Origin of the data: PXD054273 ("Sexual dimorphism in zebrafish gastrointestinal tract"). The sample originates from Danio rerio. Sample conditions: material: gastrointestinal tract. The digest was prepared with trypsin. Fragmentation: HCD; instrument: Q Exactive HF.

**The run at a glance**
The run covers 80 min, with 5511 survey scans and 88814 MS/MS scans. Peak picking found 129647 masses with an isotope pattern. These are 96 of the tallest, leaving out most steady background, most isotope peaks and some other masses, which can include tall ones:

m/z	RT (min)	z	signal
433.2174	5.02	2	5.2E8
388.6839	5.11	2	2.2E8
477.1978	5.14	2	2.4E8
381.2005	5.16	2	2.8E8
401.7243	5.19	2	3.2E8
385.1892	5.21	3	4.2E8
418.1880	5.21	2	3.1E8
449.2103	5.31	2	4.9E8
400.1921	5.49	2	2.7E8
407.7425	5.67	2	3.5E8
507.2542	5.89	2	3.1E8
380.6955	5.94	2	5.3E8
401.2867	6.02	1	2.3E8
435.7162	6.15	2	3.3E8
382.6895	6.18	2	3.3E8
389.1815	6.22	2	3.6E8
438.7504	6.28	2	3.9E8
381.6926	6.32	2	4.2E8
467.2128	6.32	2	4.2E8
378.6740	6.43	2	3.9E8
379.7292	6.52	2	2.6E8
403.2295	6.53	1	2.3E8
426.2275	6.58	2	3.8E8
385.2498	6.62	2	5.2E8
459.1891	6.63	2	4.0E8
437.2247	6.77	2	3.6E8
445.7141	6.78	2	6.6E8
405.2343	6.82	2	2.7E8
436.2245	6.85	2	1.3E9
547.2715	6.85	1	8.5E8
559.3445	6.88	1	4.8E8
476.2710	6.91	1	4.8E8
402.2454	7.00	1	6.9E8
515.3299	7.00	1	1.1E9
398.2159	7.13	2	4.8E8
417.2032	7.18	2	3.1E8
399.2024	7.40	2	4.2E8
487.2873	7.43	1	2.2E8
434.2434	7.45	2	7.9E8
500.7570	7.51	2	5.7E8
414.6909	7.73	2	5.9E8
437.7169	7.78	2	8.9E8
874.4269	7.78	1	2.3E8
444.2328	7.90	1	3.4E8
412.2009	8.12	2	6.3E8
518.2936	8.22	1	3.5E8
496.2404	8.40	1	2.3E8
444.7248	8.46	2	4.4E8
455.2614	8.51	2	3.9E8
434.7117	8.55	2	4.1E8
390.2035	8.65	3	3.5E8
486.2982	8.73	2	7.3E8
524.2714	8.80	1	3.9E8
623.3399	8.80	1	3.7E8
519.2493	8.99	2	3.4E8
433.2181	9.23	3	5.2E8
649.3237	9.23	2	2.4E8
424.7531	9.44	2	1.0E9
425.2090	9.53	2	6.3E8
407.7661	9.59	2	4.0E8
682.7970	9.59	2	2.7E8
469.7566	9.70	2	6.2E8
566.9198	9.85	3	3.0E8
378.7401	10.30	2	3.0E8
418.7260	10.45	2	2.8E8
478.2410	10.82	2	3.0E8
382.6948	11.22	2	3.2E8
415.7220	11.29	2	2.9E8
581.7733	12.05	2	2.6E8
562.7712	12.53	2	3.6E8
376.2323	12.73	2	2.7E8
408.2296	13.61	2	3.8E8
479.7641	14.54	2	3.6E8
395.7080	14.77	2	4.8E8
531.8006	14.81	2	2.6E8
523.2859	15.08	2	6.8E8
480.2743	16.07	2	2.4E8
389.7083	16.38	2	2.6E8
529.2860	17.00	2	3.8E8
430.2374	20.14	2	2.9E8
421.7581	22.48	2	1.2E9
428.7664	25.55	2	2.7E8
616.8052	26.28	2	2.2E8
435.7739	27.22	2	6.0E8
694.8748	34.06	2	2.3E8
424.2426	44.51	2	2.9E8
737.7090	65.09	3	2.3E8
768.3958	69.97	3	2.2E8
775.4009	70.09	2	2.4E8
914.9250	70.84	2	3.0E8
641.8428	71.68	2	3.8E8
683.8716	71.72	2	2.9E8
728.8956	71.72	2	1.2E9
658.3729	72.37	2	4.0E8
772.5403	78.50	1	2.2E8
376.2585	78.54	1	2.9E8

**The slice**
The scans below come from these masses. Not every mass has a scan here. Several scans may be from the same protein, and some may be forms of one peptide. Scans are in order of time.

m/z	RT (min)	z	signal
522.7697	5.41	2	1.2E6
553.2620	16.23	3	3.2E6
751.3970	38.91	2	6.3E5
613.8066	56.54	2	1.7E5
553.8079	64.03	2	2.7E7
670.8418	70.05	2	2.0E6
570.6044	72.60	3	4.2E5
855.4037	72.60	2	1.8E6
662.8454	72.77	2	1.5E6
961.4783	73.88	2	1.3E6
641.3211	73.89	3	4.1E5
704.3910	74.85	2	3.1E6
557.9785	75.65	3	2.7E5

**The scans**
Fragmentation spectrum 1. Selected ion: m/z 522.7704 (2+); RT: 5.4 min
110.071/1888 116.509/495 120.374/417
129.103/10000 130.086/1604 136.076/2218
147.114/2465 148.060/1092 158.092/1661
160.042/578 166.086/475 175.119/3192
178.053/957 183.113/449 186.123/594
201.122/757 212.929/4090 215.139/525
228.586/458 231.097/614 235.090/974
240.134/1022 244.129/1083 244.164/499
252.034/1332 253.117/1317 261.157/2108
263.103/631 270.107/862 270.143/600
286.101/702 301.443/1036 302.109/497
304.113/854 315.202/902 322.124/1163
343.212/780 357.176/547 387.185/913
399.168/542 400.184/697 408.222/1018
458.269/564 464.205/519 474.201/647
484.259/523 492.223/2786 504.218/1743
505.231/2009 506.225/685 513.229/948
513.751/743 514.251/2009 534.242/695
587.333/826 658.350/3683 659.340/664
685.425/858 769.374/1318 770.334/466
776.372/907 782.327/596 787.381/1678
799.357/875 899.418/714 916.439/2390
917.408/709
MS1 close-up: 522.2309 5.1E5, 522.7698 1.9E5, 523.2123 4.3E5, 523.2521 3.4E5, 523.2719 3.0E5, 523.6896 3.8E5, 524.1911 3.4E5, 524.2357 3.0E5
Top hit: KEEPSNNVK (85%)
Protein: Importin subunit beta-1 (kpnb1, A0A0R4IMZ8)
Fragment ions: 147.11 [y1] | 658.35 [y6] | 787.38 [y7] | 916.44 [y8] | 387.19 [b3] | 799.36 [b7] | 400.18 [b7^2+] | 129.10 [y1-18] | 130.09 [y1-17] | 769.37 [y7-18] | 899.42 [y8-17] | 240.13 [b2-18] | 782.33 [b7-17] | 514.25 [precursor-17^2+]

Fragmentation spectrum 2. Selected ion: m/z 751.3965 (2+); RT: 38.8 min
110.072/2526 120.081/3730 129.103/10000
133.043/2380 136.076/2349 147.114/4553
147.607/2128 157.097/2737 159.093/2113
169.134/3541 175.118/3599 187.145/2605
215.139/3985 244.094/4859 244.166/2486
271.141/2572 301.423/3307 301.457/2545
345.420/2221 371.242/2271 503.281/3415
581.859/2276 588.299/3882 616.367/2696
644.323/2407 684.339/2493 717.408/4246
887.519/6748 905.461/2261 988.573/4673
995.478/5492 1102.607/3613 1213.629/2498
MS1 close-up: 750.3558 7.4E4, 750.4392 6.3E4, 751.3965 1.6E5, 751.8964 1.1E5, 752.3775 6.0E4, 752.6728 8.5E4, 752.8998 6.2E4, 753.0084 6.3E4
Top hit: GVNENTGLTLEQVK (99%)
Protein: Calcium-transporting ATPase (atp2a3, A0A2R8QJH4)
Fragment ions: 147.11 [y1] | 503.28 [y4] | 616.37 [y5] | 717.41 [y6] | 887.52 [y8] | 988.57 [y9] | 1102.61 [y10] | 157.10 [b2] | 271.14 [b3] | 1213.63 [y11-18] | 129.10 [a2] | 187.15 [internal-LT-28] | 215.14 [internal-LT] | 244.09 [internal-NE]

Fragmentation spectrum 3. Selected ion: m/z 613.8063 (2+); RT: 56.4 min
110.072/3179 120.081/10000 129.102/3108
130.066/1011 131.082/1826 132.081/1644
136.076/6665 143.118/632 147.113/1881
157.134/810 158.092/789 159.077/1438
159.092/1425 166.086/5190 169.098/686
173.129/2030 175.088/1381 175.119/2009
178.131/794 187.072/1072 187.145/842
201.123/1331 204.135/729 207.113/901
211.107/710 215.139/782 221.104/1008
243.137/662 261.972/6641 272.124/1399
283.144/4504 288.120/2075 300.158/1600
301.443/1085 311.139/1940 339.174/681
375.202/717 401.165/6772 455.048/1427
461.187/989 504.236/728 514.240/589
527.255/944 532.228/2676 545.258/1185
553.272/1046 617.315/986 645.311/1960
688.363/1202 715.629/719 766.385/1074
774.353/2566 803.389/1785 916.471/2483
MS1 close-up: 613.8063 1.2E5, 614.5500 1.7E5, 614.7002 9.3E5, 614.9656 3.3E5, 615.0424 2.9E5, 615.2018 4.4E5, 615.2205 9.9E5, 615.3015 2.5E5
Top hit: YFLDAIENNK (99%)
Protein: Zinc finger CCCH domain-containing protein 15 (zc3h15, Q803J8)
Fragment ions: 147.11 [y1] | 375.20 [y3] | 504.24 [y4] | 688.36 [y6] | 803.39 [y7] | 916.47 [y8] | 311.14 [b2] | 129.10 [y1-18] | 300.16 [y5-18^2+] | 283.14 [a2] | 120.08 [imm. F] | 136.08 [imm. Y]

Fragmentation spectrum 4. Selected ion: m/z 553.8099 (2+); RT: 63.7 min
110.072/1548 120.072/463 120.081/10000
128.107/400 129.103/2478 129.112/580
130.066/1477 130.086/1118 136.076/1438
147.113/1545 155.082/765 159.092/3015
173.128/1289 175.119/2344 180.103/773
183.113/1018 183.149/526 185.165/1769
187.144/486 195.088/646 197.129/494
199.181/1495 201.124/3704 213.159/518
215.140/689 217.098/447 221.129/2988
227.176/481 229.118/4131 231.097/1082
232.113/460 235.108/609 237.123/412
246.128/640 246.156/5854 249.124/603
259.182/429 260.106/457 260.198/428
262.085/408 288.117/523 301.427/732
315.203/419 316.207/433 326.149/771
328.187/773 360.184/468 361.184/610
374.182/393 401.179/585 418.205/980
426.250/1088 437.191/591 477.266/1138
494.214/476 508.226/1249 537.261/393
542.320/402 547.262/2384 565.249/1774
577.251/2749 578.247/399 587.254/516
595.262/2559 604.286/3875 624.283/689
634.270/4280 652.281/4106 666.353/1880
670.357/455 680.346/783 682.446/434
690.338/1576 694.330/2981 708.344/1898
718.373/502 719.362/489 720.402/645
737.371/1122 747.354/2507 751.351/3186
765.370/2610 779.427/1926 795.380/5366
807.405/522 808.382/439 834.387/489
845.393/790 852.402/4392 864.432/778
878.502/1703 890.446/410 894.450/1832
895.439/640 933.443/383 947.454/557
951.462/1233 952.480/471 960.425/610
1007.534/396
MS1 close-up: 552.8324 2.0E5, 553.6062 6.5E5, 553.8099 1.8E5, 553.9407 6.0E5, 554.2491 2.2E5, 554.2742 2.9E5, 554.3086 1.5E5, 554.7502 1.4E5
Top hit: VEVLGSDFLK (80%)
Protein: Importin subunit beta-1 (kpnb1, A0A0R4IMZ8), if the peptide is right
Fragment ions: 147.11 [y1] | 260.20 [y2] | 666.35 [y6] | 779.43 [y7] | 878.50 [y8] | 1007.53 [y9] | 229.12 [b2] | 328.19 [b3] | 129.10 [y1-18] | 130.09 [y1-17] | 201.12 [a2] | 120.08 [imm. F]

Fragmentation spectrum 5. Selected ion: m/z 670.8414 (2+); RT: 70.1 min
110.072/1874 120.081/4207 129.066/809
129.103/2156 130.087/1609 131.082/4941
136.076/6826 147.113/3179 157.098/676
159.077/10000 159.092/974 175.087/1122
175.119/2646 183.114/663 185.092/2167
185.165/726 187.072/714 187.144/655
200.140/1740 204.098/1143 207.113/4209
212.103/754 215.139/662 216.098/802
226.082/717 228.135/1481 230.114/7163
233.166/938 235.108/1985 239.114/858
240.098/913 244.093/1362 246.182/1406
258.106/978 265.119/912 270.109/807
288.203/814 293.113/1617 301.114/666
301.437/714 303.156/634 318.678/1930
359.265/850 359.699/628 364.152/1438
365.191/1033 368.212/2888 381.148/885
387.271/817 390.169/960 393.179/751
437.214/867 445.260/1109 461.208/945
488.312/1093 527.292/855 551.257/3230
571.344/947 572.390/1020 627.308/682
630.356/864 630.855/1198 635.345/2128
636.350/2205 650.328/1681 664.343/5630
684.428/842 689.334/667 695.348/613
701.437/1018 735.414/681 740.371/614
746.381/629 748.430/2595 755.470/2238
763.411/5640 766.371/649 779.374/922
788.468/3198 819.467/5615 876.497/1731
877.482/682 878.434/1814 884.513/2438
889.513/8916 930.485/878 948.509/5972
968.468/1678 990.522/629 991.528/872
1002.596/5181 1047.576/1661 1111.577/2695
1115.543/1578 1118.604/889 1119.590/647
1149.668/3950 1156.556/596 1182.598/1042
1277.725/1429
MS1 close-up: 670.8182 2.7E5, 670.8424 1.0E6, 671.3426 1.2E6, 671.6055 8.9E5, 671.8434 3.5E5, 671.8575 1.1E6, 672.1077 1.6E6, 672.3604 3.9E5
Top hit: SAAYEALM(ox)EIVK (99%)
Protein: Importin subunit beta-1 (kpnb1, A0A0R4IMZ8)
Fragment ions: 147.11 [y1] | 246.18 [y2] | 359.27 [y3] | 488.31 [y4] | 635.35 [y5] | 748.43 [y6] | 819.47 [y7] | 948.51 [y8] | 1111.58 [y9] | 159.08 [b2] | 230.11 [b3] | 393.18 [b4] | 129.10 [y1-18] | 130.09 [y1-17] | 571.34 [y5-64] | 684.43 [y6-64] | 755.47 [y7-64] | 884.51 [y8-64] | 1047.58 [y9-64] | 212.10 [b3-18] | 131.08 [a2] | 364.15 [internal-AYE] | 390.17 [internal-LM(ox)E] | 461.21 [internal-EALM(ox)] | 136.08 [imm. Y]

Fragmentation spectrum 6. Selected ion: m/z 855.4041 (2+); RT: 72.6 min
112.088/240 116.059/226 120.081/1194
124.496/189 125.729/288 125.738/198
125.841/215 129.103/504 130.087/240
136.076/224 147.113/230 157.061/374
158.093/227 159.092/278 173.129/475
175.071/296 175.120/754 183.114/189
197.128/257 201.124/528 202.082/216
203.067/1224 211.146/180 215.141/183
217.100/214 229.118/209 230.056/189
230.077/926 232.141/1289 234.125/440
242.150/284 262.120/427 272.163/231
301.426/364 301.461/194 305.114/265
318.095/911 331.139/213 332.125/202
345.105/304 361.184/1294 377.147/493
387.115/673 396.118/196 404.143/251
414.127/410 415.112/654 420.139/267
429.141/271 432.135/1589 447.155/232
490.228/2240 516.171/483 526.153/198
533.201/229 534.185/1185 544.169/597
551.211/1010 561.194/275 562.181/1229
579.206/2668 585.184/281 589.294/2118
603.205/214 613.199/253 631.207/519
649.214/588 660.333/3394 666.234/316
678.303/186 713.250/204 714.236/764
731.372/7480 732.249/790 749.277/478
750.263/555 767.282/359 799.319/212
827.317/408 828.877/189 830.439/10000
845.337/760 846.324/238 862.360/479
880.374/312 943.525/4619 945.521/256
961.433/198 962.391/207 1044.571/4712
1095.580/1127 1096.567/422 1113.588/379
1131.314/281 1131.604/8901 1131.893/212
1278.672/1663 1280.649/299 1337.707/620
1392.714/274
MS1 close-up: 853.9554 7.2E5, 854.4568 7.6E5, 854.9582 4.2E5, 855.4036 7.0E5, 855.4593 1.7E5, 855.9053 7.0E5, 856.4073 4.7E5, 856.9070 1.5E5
Top hit: SDDNFSTIVAAVEEGR (99%)
Protein: Calcium-transporting ATPase (atp2a3, A0A2R8QJH4)
Fragment ions: 175.12 [y1] | 232.14 [y2] | 361.18 [y3] | 490.23 [y4] | 589.29 [y5] | 660.33 [y6] | 731.37 [y7] | 830.44 [y8] | 943.53 [y9] | 1044.57 [y10] | 1131.60 [y11] | 1278.67 [y12] | 1392.71 [y13] | 203.07 [b2] | 318.10 [b3] | 432.14 [b4] | 579.21 [b5] | 666.23 [b6] | 767.28 [b7] | 880.37 [b8] | 158.09 [y1-17] | 1113.59 [y11-18] | 414.13 [b4-18] | 415.11 [b4-17] | 561.19 [b5-18] | 562.18 [b5-17] | 649.21 [b6-17] | 749.28 [b7-18] | 750.26 [b7-17] | 862.36 [b8-18] | 961.43 [b9-18] | 175.07 [a2] | 404.14 [a4] | 551.21 [a5] | 197.13 [internal-TI-18] | 201.12 [internal-VE-28] | 202.08 [internal-DN-28] | 215.14 [internal-TI] | 229.12 [internal-VE] | 230.08 [internal-DN] | 234.13 [internal-NF-28] | 242.15 [internal-VAA] | 262.12 [internal-NF] | 345.11 [internal-DDN] | 377.15 [internal-DNF] | 112.09 [imm. R-17] | 120.08 [imm. F]

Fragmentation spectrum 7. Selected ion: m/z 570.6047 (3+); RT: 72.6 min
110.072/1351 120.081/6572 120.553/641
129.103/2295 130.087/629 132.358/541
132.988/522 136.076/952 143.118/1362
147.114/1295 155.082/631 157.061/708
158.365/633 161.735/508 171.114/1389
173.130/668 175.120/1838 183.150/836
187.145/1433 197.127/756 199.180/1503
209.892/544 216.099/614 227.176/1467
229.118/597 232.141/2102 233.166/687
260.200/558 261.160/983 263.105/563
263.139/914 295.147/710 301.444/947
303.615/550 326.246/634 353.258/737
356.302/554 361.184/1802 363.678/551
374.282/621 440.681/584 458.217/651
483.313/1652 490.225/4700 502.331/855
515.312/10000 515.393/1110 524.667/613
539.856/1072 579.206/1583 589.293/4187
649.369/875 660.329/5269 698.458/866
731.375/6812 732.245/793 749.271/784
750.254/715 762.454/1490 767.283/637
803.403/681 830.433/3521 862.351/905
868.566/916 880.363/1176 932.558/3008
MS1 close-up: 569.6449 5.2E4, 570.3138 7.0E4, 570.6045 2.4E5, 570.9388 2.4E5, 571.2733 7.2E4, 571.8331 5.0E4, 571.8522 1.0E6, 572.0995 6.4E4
Same neutral mass as scan 6, in a different charge state and at about the same time. The peaks in common include that scan's y1, y2, y3, y4, y5, y6, y7 and y8.
Top hit: SDDNFSTIVAAVEEGR (99%)
Protein: Calcium-transporting ATPase (atp2a3, A0A2R8QJH4)
Fragment ions: 175.12 [y1] | 232.14 [y2] | 361.18 [y3] | 490.23 [y4] | 589.29 [y5] | 295.15 [y5^2+] | 660.33 [y6] | 731.38 [y7] | 830.43 [y8] | 579.21 [b5] | 767.28 [b7] | 880.36 [b8] | 749.27 [b7-18] | 750.25 [b7-17] | 862.35 [b8-18] | 143.12 [internal-VA-28] | 171.11 [internal-VA] | 229.12 [internal-VE] | 120.08 [imm. F]

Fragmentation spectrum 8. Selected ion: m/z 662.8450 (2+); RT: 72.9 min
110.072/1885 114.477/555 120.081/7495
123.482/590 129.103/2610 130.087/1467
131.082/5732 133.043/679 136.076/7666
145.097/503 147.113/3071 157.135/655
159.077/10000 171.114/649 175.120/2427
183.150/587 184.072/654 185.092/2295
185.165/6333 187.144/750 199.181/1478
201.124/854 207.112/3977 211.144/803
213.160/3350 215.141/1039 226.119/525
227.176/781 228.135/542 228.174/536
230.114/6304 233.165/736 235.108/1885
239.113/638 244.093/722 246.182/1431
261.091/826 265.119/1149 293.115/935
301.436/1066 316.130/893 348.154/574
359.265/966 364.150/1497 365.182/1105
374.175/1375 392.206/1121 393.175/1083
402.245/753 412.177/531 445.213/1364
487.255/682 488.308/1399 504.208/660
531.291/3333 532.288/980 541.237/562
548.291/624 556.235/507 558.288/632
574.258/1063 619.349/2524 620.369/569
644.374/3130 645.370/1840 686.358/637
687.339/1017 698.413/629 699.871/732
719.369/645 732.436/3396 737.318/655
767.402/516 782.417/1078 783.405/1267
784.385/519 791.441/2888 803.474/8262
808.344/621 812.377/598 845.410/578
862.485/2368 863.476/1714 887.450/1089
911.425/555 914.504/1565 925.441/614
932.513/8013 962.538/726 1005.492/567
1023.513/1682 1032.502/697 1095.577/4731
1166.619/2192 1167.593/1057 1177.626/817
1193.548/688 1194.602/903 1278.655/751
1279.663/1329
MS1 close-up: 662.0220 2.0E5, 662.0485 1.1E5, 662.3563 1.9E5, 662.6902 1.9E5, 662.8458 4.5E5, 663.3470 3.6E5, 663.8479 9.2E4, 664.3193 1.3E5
Compared with scan 5, this peptide measures about 15.99 Da lighter. Shared peaks include that scan's b2, b3, b4, y1, y2, y3 and y4. Moved by the same mass: that scan's y5 to 619.35, y6 to 732.44, y7 to 803.47, y8 to 932.51, y9 to 1095.58.
Top hit: SAAYEALMEIVK (99%)
Protein: Importin subunit beta-1 (kpnb1, A0A0R4IMZ8)
Fragment ions: 147.11 [y1] | 246.18 [y2] | 359.27 [y3] | 488.31 [y4] | 619.35 [y5] | 732.44 [y6] | 803.47 [y7] | 932.51 [y8] | 1095.58 [y9] | 548.29 [y9^2+] | 1166.62 [y10] | 159.08 [b2] | 230.11 [b3] | 393.18 [b4] | 129.10 [y1-18] | 130.09 [y1-17] | 914.50 [y8-18] | 504.21 [b5-18] | 131.08 [a2] | 365.18 [a4] | 185.17 [internal-IV-28] | 207.11 [internal-AY-28] | 213.16 [internal-IV] | 235.11 [internal-AY] | 261.09 [internal-ME] | 265.12 [internal-YE-28] | 293.12 [internal-YE] | 364.15 [internal-AYE] | 374.18 [internal-LME] | 445.21 [internal-EALM] | 136.08 [imm. Y]

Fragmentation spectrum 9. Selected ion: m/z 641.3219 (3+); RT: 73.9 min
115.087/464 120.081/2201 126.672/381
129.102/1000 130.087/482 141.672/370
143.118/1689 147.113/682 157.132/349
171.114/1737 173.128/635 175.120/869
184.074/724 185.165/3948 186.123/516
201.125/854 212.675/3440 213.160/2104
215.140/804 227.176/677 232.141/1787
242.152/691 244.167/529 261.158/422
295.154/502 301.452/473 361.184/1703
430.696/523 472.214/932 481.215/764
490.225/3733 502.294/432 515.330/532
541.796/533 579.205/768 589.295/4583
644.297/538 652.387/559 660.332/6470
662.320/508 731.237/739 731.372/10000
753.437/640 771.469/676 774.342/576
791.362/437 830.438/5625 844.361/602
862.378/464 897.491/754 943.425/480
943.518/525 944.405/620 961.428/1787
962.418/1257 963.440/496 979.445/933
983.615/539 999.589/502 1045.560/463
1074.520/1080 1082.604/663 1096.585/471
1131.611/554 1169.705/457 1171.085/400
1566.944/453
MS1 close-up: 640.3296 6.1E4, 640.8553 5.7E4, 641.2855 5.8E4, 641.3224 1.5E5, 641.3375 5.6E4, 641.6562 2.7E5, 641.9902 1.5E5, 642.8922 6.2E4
Compared with scan 6, the neutral mass is about 212.15 Da heavier. Recurring here: that scan's y3, y4, y5, y6, y7, y8, y9 and y11. Moved by the same mass: scan 6's b4 to 644.30 (b6 here), b5 to 791.36 (b7 here), b7 to 979.45 (b9 here).
Top hit: VLSDDNFSTIVAAVEEGR (99%)
Protein: Calcium-transporting ATPase (atp2a3, A0A2R8QJH4)
Fragment ions: 175.12 [y1] | 232.14 [y2] | 361.18 [y3] | 490.23 [y4] | 589.30 [y5] | 295.15 [y5^2+] | 660.33 [y6] | 731.37 [y7] | 830.44 [y8] | 943.52 [y9] | 1131.61 [y11] | 213.16 [b2] | 644.30 [b6] | 791.36 [b7] | 979.45 [b9] | 472.21 [y4-18] | 774.34 [b7-17] | 961.43 [b9-18] | 962.42 [b9-17] | 1074.52 [b10-18] | 185.17 [a2] | 143.12 [internal-VA-28] | 171.11 [internal-VA] | 173.13 [internal-LS-28] | 201.13 [internal-LS] | 215.14 [internal-TI] | 242.15 [internal-VAA] | 120.08 [imm. F]

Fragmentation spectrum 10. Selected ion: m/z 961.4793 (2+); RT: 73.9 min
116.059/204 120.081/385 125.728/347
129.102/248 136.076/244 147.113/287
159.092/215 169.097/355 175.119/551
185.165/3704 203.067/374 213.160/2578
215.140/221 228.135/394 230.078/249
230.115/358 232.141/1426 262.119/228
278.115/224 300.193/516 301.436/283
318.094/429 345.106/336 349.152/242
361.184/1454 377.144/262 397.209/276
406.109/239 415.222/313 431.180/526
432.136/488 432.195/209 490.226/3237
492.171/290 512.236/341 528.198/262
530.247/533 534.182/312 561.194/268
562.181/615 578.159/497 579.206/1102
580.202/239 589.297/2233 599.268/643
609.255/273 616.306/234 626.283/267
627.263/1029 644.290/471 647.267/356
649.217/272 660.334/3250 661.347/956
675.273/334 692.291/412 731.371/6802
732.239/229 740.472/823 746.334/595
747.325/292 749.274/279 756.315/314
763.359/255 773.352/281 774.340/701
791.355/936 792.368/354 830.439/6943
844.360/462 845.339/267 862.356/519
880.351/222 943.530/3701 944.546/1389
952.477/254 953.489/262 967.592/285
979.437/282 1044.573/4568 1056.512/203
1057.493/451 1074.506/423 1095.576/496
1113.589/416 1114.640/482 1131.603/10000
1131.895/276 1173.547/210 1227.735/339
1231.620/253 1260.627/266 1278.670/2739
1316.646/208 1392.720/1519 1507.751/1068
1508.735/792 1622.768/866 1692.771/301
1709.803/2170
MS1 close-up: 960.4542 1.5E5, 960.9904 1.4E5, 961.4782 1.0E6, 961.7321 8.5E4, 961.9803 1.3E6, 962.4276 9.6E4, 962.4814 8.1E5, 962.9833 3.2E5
Same neutral mass as scan 9, in a different charge state and at about the same time. Shared peaks include scan 9's y3, y4, y5, y6, y7, y8, y9 and y11.
Top hit: VLSDDNFSTIVAAVEEGR (99%)
Protein: Calcium-transporting ATPase (atp2a3, A0A2R8QJH4)
Fragment ions: 175.12 [y1] | 232.14 [y2] | 361.18 [y3] | 490.23 [y4] | 589.30 [y5] | 660.33 [y6] | 731.37 [y7] | 830.44 [y8] | 943.53 [y9] | 1044.57 [y10] | 1131.60 [y11] | 1278.67 [y12] | 1392.72 [y13] | 1507.75 [y14] | 1622.77 [y15] | 1709.80 [y16] | 213.16 [b2] | 300.19 [b3] | 415.22 [b4] | 530.25 [b5] | 644.29 [b6] | 791.36 [b7] | 979.44 [b9] | 1113.59 [y11-18] | 1692.77 [y16-17] | 397.21 [b4-18] | 512.24 [b5-18] | 626.28 [b6-18] | 627.26 [b6-17] | 773.35 [b7-18] | 1074.51 [b10-18] | 1316.65 [b13-17] | 185.17 [a2] | 763.36 [a7] | 952.48 [precursor-18^2+] | 203.07 [internal-SD] | 215.14 [internal-TI] | 230.08 [internal-DN] | 262.12 [internal-NF] | 318.09 [internal-SDD] | 345.11 [internal-DDN] | 349.15 [internal-NFS] | 377.14 [internal-DNF] | 431.18 [internal-LSDD] | 432.14 [internal-SDDN] | 492.17 [internal-DDNF] | 120.08 [imm. F]

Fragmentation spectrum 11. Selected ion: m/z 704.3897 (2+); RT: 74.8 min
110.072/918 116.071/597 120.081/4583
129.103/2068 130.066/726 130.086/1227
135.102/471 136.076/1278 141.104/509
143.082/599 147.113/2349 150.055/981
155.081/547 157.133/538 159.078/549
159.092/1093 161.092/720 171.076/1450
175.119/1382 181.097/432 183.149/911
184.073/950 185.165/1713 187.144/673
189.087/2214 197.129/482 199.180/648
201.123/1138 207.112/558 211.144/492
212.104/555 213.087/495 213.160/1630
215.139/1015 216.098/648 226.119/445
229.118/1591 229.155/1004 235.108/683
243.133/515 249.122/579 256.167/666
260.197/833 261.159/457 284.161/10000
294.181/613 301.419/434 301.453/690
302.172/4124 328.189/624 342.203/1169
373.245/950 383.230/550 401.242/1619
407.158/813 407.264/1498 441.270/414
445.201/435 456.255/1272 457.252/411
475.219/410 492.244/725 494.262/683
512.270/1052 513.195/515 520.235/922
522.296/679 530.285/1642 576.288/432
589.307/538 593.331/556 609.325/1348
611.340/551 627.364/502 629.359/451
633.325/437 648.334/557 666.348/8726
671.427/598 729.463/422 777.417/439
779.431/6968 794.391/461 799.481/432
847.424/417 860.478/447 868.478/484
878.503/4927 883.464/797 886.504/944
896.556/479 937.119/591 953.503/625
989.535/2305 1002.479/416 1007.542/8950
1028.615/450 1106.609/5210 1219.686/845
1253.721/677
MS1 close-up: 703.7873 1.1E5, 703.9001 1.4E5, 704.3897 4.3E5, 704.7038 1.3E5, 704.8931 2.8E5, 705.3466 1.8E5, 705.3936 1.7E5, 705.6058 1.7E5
Top hit: STLVEVLGSDFLK (99%)
Protein: Importin subunit beta-1 (kpnb1, A0A0R4IMZ8)
Fragment ions: 147.11 [y1] | 260.20 [y2] | 407.26 [y3] | 522.30 [y4] | 609.33 [y5] | 666.35 [y6] | 779.43 [y7] | 878.50 [y8] | 1007.54 [y9] | 1106.61 [y10] | 1219.69 [y11] | 189.09 [b2] | 302.17 [b3] | 401.24 [b4] | 530.29 [b5] | 629.36 [b6] | 129.10 [y1-18] | 130.09 [y1-17] | 648.33 [y6-18] | 860.48 [y8-18] | 989.54 [y9-18] | 171.08 [b2-18] | 284.16 [b3-18] | 383.23 [b4-18] | 512.27 [b5-18] | 611.34 [b6-18] | 868.48 [b9-18] | 161.09 [a2] | 373.25 [a4] | 185.17 [internal-LV-28] | 187.14 [internal-TL-28] | 197.13 [internal-TL-18] | 201.12 [internal-VE-28] | 213.16 [internal-LV] | 215.14 [internal-TL] | 229.12 [internal-VE] | 261.16 [internal-FL] | 328.19 [internal-VEV] | 342.20 [internal-LVE] | 407.16 [internal-GSDF] | 441.27 [internal-LVEV] | 120.08 [imm. F]

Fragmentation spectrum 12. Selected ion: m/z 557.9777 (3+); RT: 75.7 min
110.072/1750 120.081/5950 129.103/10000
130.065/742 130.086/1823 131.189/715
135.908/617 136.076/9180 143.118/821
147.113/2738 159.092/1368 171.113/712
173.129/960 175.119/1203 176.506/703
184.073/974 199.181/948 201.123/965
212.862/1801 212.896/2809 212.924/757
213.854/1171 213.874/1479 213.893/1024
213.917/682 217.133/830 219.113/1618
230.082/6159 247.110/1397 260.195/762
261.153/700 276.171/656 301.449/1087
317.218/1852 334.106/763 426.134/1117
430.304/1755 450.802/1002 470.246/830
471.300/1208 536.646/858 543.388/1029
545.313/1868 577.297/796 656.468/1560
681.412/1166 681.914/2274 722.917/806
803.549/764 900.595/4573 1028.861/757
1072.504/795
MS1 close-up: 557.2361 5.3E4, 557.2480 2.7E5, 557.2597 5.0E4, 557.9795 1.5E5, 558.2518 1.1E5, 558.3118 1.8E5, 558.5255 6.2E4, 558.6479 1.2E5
Top hit: YM(ox)DAFKPFLIIGLK (99%)
Protein: Importin subunit beta-1 (kpnb1, A0A0R4IMZ8)
Fragment ions: 147.11 [y1] | 260.20 [y2] | 317.22 [y3] | 430.30 [y4] | 543.39 [y5] | 656.47 [y6] | 803.55 [y7] | 900.60 [y8] | 450.80 [y8^2+] | 681.41 [y12^2+] | 426.13 [b3] | 129.10 [y1-18] | 130.09 [y1-17] | 247.11 [b2-64] | 536.65 [precursor-64^3+] | 334.11 [internal-M(ox)DA] | 471.30 [internal-PFLI] | 120.08 [imm. F] | 136.08 [imm. Y]

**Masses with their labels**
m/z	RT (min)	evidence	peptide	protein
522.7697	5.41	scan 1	KEEPSNNVK	kpnb1
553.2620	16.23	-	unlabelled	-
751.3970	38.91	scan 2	GVNENTGLTLEQVK	atp2a3
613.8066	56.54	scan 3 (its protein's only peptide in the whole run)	YFLDAIENNK	zc3h15 (rests on one peptide)
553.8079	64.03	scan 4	VEVLGSDFLK (uncertain)	kpnb1, if the peptide is right
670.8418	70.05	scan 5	SAAYEALM(ox)EIVK	kpnb1
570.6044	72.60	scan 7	SDDNFSTIVAAVEEGR	atp2a3
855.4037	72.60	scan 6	SDDNFSTIVAAVEEGR	atp2a3
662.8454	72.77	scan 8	SAAYEALMEIVK	kpnb1
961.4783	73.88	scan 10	VLSDDNFSTIVAAVEEGR	atp2a3
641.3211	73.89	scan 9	VLSDDNFSTIVAAVEEGR	atp2a3
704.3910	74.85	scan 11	STLVEVLGSDFLK	kpnb1
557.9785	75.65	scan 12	YM(ox)DAFKPFLIIGLK	kpnb1

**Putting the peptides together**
- Scans 1, 5, 8, 11 and 12: 4 peptides of Importin subunit beta-1 (kpnb1, A0A0R4IMZ8). These scans cover residues 183-191, 526-537 and 633-659 of its 876 residues. Scan 4 may belong here too.
- Scans 2, 6, 7, 9 and 10: 3 peptides of Calcium-transporting ATPase (atp2a3, A0A2R8QJH4). These scans cover residues 17-30 and 731-748 of its 1005 residues.